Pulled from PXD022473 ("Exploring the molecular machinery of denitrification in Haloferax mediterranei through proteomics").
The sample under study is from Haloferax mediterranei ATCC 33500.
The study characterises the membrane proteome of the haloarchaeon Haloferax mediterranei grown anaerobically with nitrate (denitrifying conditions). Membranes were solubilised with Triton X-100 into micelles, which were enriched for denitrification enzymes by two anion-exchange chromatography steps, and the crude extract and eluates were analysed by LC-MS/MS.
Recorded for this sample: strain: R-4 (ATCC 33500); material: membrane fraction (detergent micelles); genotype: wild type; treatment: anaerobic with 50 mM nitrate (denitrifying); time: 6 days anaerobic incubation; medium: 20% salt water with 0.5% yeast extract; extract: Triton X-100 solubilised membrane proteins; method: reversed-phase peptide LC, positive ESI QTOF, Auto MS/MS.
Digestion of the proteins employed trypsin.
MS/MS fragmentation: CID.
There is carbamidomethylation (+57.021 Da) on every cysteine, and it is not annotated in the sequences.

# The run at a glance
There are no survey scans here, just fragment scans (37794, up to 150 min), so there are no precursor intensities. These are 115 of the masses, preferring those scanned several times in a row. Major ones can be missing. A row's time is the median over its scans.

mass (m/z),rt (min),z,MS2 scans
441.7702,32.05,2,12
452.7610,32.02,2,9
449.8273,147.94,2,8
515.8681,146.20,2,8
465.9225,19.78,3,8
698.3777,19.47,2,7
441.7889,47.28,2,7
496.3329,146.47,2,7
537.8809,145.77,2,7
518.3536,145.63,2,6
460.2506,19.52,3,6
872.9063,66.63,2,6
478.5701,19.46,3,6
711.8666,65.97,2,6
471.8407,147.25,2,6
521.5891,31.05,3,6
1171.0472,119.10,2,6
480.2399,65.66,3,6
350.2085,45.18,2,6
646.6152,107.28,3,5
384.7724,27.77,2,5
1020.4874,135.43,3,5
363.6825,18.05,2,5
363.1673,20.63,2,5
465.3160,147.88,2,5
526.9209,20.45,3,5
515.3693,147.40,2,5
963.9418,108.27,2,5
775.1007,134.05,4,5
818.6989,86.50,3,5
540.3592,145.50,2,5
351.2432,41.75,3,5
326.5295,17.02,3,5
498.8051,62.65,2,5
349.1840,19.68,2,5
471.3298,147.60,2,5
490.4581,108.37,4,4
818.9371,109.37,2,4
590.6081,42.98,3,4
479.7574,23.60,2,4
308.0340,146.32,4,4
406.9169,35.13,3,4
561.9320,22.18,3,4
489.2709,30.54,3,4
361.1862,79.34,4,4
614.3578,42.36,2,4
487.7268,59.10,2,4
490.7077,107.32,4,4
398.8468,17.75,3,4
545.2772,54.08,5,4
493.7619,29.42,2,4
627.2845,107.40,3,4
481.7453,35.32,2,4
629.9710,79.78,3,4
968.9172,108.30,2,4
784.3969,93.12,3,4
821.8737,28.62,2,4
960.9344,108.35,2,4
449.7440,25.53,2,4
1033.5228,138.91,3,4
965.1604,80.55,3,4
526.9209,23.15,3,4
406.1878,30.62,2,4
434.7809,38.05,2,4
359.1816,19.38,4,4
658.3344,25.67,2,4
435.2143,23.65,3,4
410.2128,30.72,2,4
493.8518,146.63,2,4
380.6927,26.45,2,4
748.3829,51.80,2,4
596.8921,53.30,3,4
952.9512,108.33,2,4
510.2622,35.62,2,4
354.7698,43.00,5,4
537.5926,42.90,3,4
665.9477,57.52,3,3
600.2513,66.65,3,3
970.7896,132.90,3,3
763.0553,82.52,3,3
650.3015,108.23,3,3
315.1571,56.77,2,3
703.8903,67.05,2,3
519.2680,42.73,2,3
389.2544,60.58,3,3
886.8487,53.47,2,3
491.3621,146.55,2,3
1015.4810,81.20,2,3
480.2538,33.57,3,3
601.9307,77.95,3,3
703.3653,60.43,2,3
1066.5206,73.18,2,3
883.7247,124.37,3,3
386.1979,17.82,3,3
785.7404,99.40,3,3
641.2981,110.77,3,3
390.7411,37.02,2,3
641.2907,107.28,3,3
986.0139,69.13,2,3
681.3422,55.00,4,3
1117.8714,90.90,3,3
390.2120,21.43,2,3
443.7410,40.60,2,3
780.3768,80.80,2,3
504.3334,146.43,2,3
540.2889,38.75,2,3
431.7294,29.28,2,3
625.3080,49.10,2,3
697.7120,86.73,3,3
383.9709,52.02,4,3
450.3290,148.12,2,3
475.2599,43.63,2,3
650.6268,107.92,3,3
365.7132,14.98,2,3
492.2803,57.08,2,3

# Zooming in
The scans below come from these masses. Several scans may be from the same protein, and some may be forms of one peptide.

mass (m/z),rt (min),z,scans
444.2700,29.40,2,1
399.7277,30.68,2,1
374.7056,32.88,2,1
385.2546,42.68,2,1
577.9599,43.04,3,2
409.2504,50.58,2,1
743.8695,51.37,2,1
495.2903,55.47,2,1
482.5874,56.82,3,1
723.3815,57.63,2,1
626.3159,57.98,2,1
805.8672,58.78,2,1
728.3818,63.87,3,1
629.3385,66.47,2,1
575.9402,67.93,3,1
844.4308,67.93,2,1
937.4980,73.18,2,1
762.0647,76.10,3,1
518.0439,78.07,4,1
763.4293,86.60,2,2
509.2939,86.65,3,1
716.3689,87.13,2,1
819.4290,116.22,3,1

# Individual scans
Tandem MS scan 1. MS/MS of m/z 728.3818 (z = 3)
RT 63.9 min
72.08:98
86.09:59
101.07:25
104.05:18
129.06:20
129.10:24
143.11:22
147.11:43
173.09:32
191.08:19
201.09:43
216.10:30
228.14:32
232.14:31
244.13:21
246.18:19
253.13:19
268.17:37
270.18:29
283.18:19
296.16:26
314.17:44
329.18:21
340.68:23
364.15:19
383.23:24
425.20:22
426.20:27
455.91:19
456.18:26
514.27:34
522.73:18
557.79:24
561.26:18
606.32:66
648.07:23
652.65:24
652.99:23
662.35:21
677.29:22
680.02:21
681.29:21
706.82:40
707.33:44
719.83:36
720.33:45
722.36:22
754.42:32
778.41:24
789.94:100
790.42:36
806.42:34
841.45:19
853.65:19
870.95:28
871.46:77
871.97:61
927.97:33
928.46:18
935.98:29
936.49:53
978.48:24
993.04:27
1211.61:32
Fragment matches: 147.11 (y1), 246.18 (y2), 514.27 (y9 2+), 557.79 (y10 2+), 1211.61 (y11), 606.32 (y11 2+), 806.42 (y15 2+), 870.95 (y16 2+), 927.97 (y17 2+), 978.48 (y18 2+), 228.14 (b3), 329.18 (b4), 841.45 (b9), 426.20 (b5-NH3), 101.07 (a2), 722.36 (p-H2O 3+), 270.18 (int. GVL), 72.08 (Imm-V), 86.09 (Imm-L/I), 104.05 (Imm-M)
Best match: AGVTNEGVLMPSSTEDHLVVK - 90%

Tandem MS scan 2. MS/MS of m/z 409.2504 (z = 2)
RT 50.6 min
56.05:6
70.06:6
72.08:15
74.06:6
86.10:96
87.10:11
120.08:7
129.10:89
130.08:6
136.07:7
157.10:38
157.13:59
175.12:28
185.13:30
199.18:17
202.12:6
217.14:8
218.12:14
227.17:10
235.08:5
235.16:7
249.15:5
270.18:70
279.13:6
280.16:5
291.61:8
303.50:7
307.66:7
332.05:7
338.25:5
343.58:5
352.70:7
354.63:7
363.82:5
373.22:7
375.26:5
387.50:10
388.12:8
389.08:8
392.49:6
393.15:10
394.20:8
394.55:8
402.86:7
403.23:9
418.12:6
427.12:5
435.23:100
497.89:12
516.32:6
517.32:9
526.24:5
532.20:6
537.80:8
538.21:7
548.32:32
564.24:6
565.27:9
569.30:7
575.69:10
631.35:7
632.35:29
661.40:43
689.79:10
Fragment matches: 175.12 (y1), 435.23 (y3), 548.32 (y4), 661.40 (y5), 157.10 (b2), 270.18 (b3), 129.10 (a2), 72.08 (Imm-V), 86.10 (Imm-L/I), 87.10 (Imm-L/I M+1)
Best match: GVLIPYR - 90%

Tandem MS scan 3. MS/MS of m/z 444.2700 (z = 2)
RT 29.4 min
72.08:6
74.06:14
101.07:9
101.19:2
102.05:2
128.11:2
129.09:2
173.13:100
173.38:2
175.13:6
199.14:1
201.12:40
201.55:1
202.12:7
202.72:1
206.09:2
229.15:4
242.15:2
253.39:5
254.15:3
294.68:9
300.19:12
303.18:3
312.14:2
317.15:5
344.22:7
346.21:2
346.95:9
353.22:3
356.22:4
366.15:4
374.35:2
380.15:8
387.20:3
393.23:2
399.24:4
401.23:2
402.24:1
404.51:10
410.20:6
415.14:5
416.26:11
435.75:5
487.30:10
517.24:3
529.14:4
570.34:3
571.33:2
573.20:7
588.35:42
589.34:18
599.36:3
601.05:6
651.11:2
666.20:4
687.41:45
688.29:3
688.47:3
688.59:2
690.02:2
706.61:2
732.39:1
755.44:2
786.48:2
Fragment matches: 303.18 (y2), 416.26 (y3), 487.30 (y4), 588.35 (y5), 294.68 (y5 2+), 687.41 (y6), 344.22 (y6 2+), 786.48 (y7), 201.12 (b2), 300.19 (b3), 399.24 (y3-NH3), 570.34 (y5-H2O), 571.33 (y5-NH3), 74.06 (a1), 173.13 (a2), 435.75 (p-NH3 2+), 199.14 (int. VV), 242.15 (int. IQ), 72.08 (Imm-V), 101.07 (Imm-Q)
Best match: TVVTAIQR - 99%

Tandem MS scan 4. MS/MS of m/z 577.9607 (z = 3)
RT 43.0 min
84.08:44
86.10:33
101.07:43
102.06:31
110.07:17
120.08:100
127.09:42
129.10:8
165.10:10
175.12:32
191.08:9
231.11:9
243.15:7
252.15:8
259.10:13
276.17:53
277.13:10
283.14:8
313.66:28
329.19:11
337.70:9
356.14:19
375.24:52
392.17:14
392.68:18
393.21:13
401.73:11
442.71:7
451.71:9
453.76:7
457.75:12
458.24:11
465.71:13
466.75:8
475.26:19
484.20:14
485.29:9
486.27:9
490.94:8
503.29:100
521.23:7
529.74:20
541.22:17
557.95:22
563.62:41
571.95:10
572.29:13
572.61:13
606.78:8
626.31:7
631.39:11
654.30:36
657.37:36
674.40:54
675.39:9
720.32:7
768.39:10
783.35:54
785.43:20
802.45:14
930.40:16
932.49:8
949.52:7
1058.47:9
Fragment matches: no assignments
Best match: no peptide assigned

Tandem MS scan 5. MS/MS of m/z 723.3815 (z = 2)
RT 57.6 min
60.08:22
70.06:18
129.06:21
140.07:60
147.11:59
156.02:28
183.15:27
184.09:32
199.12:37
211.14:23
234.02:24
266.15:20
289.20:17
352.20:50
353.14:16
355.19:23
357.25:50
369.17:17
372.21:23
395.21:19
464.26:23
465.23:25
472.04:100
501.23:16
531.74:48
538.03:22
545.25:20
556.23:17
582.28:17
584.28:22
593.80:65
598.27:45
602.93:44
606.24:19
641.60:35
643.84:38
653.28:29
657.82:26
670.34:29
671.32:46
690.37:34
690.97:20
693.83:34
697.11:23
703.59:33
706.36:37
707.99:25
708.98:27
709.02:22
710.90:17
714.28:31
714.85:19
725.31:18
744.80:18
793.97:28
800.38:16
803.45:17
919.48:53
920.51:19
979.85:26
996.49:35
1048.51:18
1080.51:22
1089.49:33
Fragment matches: 147.11 (y1), 357.25 (y3), 690.37 (y6), 919.48 (y8), 1048.51 (y9), 1089.49 (b9), 545.25 (b9 2+), 584.28 (y10-H2O 2+), 657.82 (y11-H2O 2+), 714.85 (p-NH3 2+), 70.06 (Imm-P)
Best match: LFHETQFDAPLK - 90%

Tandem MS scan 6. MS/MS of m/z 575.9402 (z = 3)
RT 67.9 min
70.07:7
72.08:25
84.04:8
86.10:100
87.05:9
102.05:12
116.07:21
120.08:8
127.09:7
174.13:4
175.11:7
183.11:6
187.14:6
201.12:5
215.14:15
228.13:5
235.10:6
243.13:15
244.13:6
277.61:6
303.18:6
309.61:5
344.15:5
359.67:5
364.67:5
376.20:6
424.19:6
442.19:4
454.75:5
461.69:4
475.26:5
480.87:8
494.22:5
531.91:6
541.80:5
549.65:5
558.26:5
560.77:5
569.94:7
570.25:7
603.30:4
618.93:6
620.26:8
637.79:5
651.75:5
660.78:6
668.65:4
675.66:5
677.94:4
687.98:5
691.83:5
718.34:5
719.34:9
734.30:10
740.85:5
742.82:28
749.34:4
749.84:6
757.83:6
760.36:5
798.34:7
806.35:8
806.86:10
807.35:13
Fragment matches: no assignments
Best match: no reliable match

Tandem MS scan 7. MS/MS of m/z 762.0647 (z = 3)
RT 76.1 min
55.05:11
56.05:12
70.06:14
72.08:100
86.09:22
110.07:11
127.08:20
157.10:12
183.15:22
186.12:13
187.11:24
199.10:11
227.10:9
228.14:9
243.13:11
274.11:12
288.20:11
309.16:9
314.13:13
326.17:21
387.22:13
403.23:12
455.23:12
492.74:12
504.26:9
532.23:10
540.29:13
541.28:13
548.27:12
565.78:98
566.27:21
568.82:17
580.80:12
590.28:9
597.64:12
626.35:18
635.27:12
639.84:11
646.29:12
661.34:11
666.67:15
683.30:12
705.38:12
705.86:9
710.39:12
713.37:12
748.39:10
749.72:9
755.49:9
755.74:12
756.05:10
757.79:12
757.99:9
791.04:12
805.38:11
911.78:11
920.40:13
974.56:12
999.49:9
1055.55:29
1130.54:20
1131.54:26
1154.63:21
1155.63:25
Fragment matches: 590.28 (y6), 805.38 (y8), 920.40 (y9), 1130.54 (y11), 565.78 (y11 2+), 1055.55 (b10), 1154.63 (b11), 626.35 (b12 2+), 568.82 (b11-H2O 2+), 187.11 (a2), 756.05 (p-H2O 3+), 326.17 (int. PLD), 70.06 (Imm-P), 72.08 (Imm-V), 86.09 (Imm-L/I), 1131.54 (y11 M+1), 1155.63 (b11 M+1)
Best match: DVNVRPLFGGVPLDSQEGGATR - 90%

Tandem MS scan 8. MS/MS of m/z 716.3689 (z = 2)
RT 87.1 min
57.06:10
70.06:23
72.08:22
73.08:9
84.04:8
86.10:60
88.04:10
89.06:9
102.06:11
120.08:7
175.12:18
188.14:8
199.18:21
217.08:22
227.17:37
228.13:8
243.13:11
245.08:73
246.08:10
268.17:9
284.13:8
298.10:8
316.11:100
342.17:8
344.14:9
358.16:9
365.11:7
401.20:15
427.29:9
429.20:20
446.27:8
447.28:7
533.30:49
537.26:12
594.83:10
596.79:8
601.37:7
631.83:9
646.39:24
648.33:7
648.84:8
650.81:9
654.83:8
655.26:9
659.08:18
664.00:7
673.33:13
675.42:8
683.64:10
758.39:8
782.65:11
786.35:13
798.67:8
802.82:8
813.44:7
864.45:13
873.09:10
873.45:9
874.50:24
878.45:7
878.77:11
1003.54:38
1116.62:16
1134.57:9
Fragment matches: 175.12 (y1), 446.27 (y4), 533.30 (y5), 646.39 (y6), 874.50 (y8), 1003.54 (y9), 1116.62 (y10), 245.08 (b2), 316.11 (b3), 429.20 (b4), 786.35 (b7), 298.10 (b3-H2O), 88.04 (a1), 217.08 (a2), 401.20 (a4), 199.18 (int. LL-CO), 227.17 (int. LL), 358.16 (int. IED), 86.10 (Imm-L/I), 102.06 (Imm-E)
Best match: DEAIEDLLSTGIR - 99%

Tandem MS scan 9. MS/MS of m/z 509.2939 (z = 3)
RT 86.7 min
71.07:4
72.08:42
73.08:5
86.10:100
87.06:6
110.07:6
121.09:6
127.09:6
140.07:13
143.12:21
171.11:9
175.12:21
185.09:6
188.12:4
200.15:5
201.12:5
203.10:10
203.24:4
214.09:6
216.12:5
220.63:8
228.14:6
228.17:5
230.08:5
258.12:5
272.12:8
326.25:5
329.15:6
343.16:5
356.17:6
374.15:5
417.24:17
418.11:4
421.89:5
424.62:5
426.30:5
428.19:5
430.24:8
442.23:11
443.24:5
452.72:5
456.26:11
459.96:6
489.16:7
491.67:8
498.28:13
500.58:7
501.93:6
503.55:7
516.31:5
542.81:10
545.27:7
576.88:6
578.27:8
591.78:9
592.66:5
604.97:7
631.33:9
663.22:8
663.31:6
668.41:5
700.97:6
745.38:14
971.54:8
Fragment matches: 175.12 (y1), 417.24 (y3), 516.31 (y4), 631.33 (y5), 745.38 (y6), 971.54 (y8), 542.81 (y9 2+), 171.11 (b2), 228.14 (b3), 343.16 (b4), 442.23 (b5), 668.41 (b7), 143.12 (a2), 272.12 (int. VGD), 72.08 (Imm-V), 86.10 (Imm-L/I)
Best match: AVGDVILINDVIER - 99%

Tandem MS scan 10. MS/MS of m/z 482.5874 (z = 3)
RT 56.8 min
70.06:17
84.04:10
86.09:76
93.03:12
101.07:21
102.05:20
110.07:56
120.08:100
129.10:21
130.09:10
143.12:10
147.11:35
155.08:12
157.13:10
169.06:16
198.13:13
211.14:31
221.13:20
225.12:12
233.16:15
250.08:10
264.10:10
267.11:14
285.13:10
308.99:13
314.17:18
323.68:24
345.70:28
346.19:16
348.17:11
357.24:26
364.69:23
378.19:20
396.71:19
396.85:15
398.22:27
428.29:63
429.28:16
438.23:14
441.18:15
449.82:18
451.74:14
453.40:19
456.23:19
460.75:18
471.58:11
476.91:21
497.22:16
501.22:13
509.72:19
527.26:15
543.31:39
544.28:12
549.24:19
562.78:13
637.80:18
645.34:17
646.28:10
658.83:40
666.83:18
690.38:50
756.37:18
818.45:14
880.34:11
Same neutral mass as scan 5, at another charge. Recurring here: that scan's y1, y3 and y6.
Fragment matches: 147.11 (y1), 357.24 (y3), 428.29 (y4), 543.31 (y5), 690.38 (y6), 345.70 (y6 2+), 818.45 (y7), 666.83 (y11 2+), 398.22 (b3), 527.26 (b4), 756.37 (b6), 130.09 (y1-NH3), 451.74 (y8-NH3 2+), 501.22 (b8-NH3 2+), 233.16 (a2), 476.91 (p-NH3 3+), 211.14 (int. PL), 267.11 (int. HE), 70.06 (Imm-P), 84.04 (Imm-E-H2O), 86.09 (Imm-L/I), 101.07 (Imm-Q), 110.07 (Imm-H), 120.08 (Imm-F)
Best match: LFHETQFDAPLK - 99%

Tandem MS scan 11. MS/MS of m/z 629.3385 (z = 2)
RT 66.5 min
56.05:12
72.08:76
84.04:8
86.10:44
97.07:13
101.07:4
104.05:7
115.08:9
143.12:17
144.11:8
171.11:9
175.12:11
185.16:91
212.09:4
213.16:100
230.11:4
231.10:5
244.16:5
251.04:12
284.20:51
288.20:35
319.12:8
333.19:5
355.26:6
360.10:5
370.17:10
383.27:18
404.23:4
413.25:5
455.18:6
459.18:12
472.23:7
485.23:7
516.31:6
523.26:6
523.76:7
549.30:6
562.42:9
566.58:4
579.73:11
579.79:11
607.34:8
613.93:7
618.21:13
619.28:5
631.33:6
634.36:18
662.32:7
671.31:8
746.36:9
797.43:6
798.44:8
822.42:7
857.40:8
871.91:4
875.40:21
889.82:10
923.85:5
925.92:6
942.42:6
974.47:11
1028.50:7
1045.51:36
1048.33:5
Fragment matches: 175.12 (y1), 288.20 (y2), 516.31 (y4), 631.33 (y5), 746.36 (y6), 875.40 (y7), 974.47 (y8), 1045.51 (y9), 523.26 (y9 2+), 579.79 (y10 2+), 213.16 (b2), 284.20 (b3), 383.27 (b4), 857.40 (y7-H2O), 1028.50 (y9-NH3), 185.16 (a2), 143.12 (int. AV-CO), 171.11 (int. AV), 360.10 (int. EDD), 72.08 (Imm-V), 84.04 (Imm-E-H2O), 86.10 (Imm-L/I), 523.76 (y9 2+ M+1)
Best match: VLAVEDDLDLR - 99%

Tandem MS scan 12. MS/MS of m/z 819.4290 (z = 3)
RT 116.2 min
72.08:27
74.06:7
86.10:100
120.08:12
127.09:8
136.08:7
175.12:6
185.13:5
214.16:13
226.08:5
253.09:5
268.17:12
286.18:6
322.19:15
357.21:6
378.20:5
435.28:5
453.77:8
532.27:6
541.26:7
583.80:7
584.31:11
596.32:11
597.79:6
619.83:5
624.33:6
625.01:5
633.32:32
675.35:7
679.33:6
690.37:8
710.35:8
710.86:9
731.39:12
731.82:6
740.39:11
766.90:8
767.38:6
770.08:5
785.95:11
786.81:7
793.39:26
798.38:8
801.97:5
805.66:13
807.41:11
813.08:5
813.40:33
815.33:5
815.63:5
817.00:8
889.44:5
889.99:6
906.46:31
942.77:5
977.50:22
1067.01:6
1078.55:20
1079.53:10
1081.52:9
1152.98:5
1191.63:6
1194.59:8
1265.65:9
Fragment matches: 175.12 (y1), 322.19 (y2), 435.28 (y3), 679.33 (y5), 793.39 (y6), 906.46 (y7), 977.50 (y8), 1078.55 (y9), 1191.63 (y10), 596.32 (y10 2+), 1081.52 (b10), 541.26 (b10 2+), 1194.59 (b11), 597.79 (b11 2+), 1265.65 (b12), 633.32 (b12 2+), 740.39 (b14 2+), 889.44 (y7-NH3), 624.33 (b12-H2O 2+), 731.39 (b14-H2O 2+), 766.90 (b15-H2O 2+), 185.13 (int. LA), 253.09 (int. DH), 357.21 (int. ALTA), 72.08 (Imm-V), 74.06 (Imm-T), 86.10 (Imm-L/I), 120.08 (Imm-F)
Best match: LDLDHETVTGLALTALNDELFR - 99%

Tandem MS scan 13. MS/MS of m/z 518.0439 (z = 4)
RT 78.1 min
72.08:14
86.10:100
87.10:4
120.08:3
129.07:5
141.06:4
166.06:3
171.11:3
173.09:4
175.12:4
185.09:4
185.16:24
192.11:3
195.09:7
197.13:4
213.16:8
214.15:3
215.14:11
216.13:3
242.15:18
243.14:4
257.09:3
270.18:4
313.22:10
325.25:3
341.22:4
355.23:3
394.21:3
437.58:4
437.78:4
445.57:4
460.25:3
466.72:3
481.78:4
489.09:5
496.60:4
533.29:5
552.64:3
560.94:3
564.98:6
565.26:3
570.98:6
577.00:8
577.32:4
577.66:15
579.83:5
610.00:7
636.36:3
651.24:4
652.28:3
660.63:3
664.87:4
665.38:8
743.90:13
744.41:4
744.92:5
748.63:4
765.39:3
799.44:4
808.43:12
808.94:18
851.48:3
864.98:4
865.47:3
Fragment matches: 175.12 (y1), 851.48 (y7), 579.83 (y10 2+), 636.36 (y11 2+), 664.87 (y12 2+), 743.90 (y14 2+), 808.43 (y15 2+), 864.98 (y16 2+), 577.00 (y16 3+), 610.00 (y17 3+), 129.07 (b2), 242.15 (b3), 341.22 (b4), 799.44 (y15-H2O 2+), 313.22 (a4), 171.11 (int. GL), 185.16 (int. LV-CO), 195.09 (int. GH), 213.16 (int. LV), 72.08 (Imm-V), 86.10 (Imm-L/I), 87.10 (Imm-L/I M+1)
Best match: AGLVIEGTGLGHIHTDLIPR - 99%

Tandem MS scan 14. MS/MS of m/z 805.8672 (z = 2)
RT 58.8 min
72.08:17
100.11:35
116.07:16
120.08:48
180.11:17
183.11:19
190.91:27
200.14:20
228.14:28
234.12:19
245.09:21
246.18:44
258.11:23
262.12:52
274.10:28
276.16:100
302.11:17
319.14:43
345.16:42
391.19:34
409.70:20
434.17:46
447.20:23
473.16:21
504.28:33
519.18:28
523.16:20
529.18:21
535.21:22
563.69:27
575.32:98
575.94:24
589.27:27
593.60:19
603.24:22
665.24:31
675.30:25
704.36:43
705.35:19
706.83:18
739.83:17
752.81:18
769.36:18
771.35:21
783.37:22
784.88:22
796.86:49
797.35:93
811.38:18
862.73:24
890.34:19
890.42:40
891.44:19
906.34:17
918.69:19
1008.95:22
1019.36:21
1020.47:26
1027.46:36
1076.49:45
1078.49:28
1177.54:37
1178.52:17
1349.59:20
Fragment matches: 276.16 (y2), 391.19 (y3), 504.28 (y4), 575.32 (y5), 704.36 (y6), 890.42 (y7), 1076.49 (y9), 1177.54 (y10), 589.27 (y10 2+), 1349.59 (y12), 675.30 (y12 2+), 262.12 (b2), 319.14 (b3), 434.17 (b4), 535.21 (b5), 245.09 (b2-NH3), 302.11 (b3-NH3), 890.34 (b8-NH3), 1019.36 (b9-NH3), 796.86 (p-H2O 2+), 797.35 (p-NH3 2+), 274.10 (int. GDT), 120.08 (Imm-F)
Best match: FNGDTGEWEALDTR - 90%

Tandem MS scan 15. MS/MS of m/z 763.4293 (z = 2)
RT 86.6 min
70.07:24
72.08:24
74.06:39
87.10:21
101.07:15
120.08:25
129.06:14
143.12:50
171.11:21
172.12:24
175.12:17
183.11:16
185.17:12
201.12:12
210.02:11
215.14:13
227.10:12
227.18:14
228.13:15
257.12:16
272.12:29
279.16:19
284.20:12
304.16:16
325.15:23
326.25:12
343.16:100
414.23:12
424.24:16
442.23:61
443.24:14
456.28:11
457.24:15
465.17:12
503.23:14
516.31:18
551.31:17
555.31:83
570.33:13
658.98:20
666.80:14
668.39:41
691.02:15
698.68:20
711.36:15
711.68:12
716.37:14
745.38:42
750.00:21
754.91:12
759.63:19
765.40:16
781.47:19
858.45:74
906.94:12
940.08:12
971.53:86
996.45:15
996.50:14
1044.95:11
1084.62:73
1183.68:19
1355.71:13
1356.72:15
The same neutral mass as scan 9, in a different charge state and at about the same time. Recurring here: that scan's b2, b3, b4, b5, y1, y4, y6 and y8.
Fragment matches: 175.12 (y1), 304.16 (y2), 516.31 (y4), 745.38 (y6), 858.45 (y7), 971.53 (y8), 1084.62 (y9), 1183.68 (y10), 171.11 (b2), 228.13 (b3), 343.16 (b4), 442.23 (b5), 555.31 (b6), 668.39 (b7), 781.47 (b8), 325.15 (b4-H2O), 143.12 (a2), 414.23 (a5), 754.91 (p-NH3 2+), 272.12 (int. VGD), 72.08 (Imm-V)
Best match: AVGDVILINDVIER - 99%

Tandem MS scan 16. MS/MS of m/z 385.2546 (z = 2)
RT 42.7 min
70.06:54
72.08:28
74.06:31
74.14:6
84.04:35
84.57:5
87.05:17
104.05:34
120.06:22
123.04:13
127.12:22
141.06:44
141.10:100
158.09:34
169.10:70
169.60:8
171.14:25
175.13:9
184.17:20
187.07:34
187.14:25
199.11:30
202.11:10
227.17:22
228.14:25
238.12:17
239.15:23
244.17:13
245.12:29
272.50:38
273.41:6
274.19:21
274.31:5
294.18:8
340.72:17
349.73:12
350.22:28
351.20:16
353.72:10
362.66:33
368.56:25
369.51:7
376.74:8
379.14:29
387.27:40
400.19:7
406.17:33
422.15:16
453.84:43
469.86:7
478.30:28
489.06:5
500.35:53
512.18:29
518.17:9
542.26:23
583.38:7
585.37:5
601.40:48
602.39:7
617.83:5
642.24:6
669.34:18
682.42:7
Fragment matches: 274.19 (y2), 387.27 (y3), 500.35 (y4), 601.40 (y5), 349.73 (y6 2+), 169.10 (b2), 158.09 (y1-NH3), 583.38 (y5-H2O), 340.72 (y6-H2O 2+), 478.30 (b5-H2O), 141.10 (a2), 376.74 (p-NH3 2+), 70.06 (Imm-P)
Best match: APTLLVR - 90%

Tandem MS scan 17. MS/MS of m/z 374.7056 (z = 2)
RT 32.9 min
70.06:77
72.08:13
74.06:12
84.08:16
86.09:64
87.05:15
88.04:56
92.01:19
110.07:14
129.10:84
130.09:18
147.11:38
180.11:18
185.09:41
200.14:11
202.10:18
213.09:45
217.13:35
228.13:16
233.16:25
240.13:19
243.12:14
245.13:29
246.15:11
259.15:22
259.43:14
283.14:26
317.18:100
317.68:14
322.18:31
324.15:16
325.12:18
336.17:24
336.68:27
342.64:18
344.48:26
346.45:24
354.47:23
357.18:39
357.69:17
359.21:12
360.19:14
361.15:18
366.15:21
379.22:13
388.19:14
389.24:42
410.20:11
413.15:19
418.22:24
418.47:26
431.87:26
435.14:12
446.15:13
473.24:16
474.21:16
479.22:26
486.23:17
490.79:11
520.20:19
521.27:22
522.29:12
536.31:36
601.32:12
Fragment matches: no assignments
Best match: no reliable match

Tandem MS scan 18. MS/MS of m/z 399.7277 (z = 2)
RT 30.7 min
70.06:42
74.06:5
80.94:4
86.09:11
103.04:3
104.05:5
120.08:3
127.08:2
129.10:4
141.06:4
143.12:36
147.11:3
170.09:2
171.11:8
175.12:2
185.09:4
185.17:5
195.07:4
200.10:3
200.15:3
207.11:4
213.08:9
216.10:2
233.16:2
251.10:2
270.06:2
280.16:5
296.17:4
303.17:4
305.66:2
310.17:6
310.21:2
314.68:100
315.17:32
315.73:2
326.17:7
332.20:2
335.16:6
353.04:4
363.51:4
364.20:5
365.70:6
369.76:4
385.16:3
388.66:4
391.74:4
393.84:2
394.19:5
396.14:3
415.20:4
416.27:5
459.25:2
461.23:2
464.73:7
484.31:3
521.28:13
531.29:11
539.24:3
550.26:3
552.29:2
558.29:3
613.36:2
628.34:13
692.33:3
Fragment matches: 175.12 (y1), 303.17 (y3), 416.27 (y4), 531.29 (y5), 628.34 (y6), 314.68 (y6 2+), 171.11 (b2), 143.12 (a2), 70.06 (Imm-P), 86.09 (Imm-L/I)
Best match: AVPDLAGR - 95%

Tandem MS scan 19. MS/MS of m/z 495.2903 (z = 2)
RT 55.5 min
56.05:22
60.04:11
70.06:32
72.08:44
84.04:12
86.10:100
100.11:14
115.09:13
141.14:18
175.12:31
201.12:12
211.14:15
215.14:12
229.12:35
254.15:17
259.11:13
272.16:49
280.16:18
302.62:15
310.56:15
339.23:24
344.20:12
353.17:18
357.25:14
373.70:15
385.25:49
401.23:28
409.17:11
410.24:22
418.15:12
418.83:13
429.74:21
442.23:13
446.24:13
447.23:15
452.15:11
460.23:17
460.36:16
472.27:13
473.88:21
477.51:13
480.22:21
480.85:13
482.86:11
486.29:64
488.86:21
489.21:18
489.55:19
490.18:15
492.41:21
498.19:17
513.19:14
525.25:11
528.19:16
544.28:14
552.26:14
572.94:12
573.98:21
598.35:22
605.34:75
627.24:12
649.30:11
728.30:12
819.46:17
Fragment matches: 175.12 (y1), 819.46 (y7), 410.24 (y7 2+), 272.16 (b3), 385.25 (b4), 605.34 (b6), 401.23 (y7-H2O 2+), 429.74 (y8-H2O 2+), 254.15 (b3-H2O), 357.25 (a4), 486.29 (p-H2O 2+), 70.06 (Imm-P), 86.10 (Imm-L/I)
Best match: IGTIGYPLR - 98%

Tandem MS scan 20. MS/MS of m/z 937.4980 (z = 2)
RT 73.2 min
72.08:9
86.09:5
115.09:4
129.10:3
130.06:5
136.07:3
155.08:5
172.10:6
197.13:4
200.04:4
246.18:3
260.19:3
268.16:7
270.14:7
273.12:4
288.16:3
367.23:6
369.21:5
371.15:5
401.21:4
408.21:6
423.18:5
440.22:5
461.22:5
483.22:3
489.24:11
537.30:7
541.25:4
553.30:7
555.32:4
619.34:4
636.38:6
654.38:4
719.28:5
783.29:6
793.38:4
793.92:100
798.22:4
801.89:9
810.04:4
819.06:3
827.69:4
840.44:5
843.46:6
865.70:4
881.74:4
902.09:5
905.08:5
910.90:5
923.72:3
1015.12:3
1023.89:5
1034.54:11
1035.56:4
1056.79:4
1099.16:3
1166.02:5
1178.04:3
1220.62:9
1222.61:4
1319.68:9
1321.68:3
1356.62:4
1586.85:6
Fragment matches: 246.18 (y2), 636.38 (y6), 1034.54 (y10), 1220.62 (y12), 1319.68 (y13), 1586.85 (y16), 793.92 (y16 2+), 843.46 (y17 2+), 288.16 (b3), 555.32 (b6), 654.38 (b7), 840.44 (b9), 619.34 (y6-NH3), 270.14 (b3-H2O), 537.30 (b6-H2O), 155.08 (int. PG), 197.13 (int. VP), 367.23 (int. VPGI), 401.21 (int. ETAV), 553.30 (int. PGIVGE), 72.08 (Imm-V), 86.09 (Imm-L/I), 136.07 (Imm-Y)
Best match: TSVPGIVGEPAETAVGYVK - 90%

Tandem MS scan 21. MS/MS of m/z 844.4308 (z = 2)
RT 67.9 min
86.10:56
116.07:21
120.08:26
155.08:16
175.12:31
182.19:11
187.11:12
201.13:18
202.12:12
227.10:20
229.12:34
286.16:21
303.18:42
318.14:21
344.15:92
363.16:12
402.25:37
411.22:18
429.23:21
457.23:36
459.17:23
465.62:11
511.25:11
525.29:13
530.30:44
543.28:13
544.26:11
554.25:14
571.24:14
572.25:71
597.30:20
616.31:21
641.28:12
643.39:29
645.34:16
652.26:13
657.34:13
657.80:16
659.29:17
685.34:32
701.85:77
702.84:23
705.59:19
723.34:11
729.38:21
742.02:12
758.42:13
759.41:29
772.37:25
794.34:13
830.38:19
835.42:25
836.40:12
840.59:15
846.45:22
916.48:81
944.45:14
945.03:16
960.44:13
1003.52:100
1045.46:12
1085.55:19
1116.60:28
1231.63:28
Fragment matches: 175.12 (y1), 303.18 (y2), 402.25 (y3), 530.30 (y4), 643.39 (y5), 758.42 (y6), 916.48 (y8), 1003.52 (y9), 1116.60 (y10), 1231.63 (y11), 616.31 (y11 2+), 344.15 (b3), 457.23 (b4), 572.25 (b5), 685.34 (b6), 772.37 (b7), 1045.46 (b10), 554.25 (b5-H2O), 429.23 (a4), 544.26 (a5), 657.34 (a6), 835.42 (p-H2O 2+), 459.17 (int. DDLD), 86.10 (Imm-L/I)
Best match: LDDLDLSASDLQVQR - 99%

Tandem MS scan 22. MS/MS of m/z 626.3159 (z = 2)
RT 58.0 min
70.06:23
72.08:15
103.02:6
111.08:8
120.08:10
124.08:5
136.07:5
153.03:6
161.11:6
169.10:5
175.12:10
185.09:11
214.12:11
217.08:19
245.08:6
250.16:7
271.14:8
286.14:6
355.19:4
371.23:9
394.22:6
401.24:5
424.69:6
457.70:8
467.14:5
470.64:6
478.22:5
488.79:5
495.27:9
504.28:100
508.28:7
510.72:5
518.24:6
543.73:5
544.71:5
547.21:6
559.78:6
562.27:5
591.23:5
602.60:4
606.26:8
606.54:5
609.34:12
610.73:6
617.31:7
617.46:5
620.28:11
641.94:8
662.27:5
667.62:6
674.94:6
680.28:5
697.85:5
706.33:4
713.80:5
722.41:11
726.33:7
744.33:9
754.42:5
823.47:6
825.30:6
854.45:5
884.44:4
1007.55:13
Fragment matches: 175.12 (y1), 508.28 (y4), 609.34 (y5), 722.41 (y6), 823.47 (y7), 1007.55 (y9), 504.28 (y9 2+), 245.08 (b2), 744.33 (b7), 495.27 (y9-H2O 2+), 726.33 (b7-H2O), 217.08 (a2), 617.31 (p-H2O 2+), 185.09 (int. PS), 70.06 (Imm-P), 72.08 (Imm-V)
Best match: DEPSTLTFSVR - 99%

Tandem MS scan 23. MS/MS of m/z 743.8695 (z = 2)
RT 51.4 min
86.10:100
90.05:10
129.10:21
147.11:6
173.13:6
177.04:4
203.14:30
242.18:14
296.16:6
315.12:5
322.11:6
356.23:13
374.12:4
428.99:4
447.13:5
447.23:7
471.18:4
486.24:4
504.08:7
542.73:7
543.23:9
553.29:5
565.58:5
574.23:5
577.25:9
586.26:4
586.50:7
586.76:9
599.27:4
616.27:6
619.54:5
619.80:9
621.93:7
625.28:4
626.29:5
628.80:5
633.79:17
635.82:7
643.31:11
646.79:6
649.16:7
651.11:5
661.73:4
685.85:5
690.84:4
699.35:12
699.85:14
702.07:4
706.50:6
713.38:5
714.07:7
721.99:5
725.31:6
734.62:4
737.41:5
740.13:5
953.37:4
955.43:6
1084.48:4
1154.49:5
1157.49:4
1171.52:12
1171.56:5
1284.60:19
Fragment matches: 90.05 (y1), 203.14 (y2), 242.18 (b2), 356.23 (b3), 955.43 (b8), 1084.48 (b9), 542.73 (b9 2+), 1171.52 (b10), 586.26 (b10 2+), 1284.60 (b11), 699.35 (b12 2+), 1154.49 (b10-NH3), 577.25 (b10-H2O 2+), 633.79 (b11-H2O 2+), 690.84 (b12-NH3 2+), 86.10 (Imm-L/I), 543.23 (b9 2+ M+1), 699.85 (b12 2+ M+1)
Best match: LKNPEEDEESLIA - 99%

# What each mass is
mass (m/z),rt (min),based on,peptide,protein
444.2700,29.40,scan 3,TVVTAIQR,rbnBN1
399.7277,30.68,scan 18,AVPDLAGR,gatD
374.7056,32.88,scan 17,unlabelled,-
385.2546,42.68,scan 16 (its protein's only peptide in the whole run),APTLLVR,narB (rests on one peptide)
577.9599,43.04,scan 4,unlabelled,-
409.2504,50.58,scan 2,GVLIPYR,Photosystem reaction center subunit H (I3R5H7)
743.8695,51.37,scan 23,LKNPEEDEESLIA,Photosystem reaction center subunit H (I3R5H7)
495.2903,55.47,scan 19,IGTIGYPLR,faa1
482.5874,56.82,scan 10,LFHETQFDAPLK,Uncharacterized protein (I3R6P9)
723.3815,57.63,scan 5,LFHETQFDAPLK,Uncharacterized protein (I3R6P9)
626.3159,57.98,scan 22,DEPSTLTFSVR,Uncharacterized protein (I3R6P9)
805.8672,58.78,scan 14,FNGDTGEWEALDTR,Uncharacterized protein (I3R6P9)
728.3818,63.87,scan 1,AGVTNEGVLMPSSTEDHLVVK,gatD
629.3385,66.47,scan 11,VLAVEDDLDLR,faa1
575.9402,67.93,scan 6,unlabelled,-
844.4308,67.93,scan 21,LDDLDLSASDLQVQR,Uncharacterized protein (I3R6P9)
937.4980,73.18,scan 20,TSVPGIVGEPAETAVGYVK,Uncharacterized protein (I3R6P9)
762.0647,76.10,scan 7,DVNVRPLFGGVPLDSQEGGATR,rbnBN1
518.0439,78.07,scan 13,AGLVIEGTGLGHIHTDLIPR,gatD
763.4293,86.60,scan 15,AVGDVILINDVIER,Photosystem reaction center subunit H (I3R5H7)
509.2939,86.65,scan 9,AVGDVILINDVIER,Photosystem reaction center subunit H (I3R5H7)
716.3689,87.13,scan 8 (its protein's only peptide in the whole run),DEAIEDLLSTGIR,csg2 (rests on one peptide)
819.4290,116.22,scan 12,LDLDHETVTGLALTALNDELFR,Photosystem reaction center subunit H (I3R5H7)

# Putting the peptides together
- Scans 1, 13 and 18: 3 peptides of Glutamyl-tRNA(Gln) amidotransferase subunit D (gatD, I3R7J6). These scans cover residues 12-32, 112-119 and 313-332 of its 415 residues.
- Scans 2, 9, 12, 15 and 23: 4 peptides of Photosystem reaction center subunit H (HFX_1783, I3R5H7). These scans cover residues 32-53, 61-67 and 71-97 of its 97 residues.
- Scans 3 and 7: 2 peptides of Ribonuclease BN-like protein (rbnBN1, I3R7R4). These scans cover residues 262-283 and 285-292 of its 352 residues.
- Scans 5, 10, 14, 20, 21 and 22: 5 peptides of Uncharacterized protein (HFX_2220, I3R6P9). These scans cover residues 2046-2057, 2083-2101, 2110-2120 and 2124-2152 of its 2245 residues.
- Scans 11 and 19: 2 peptides of Acyl-CoA synthetase (faa1, I3R642). These scans cover residues 151-161 and 427-435 of its 667 residues.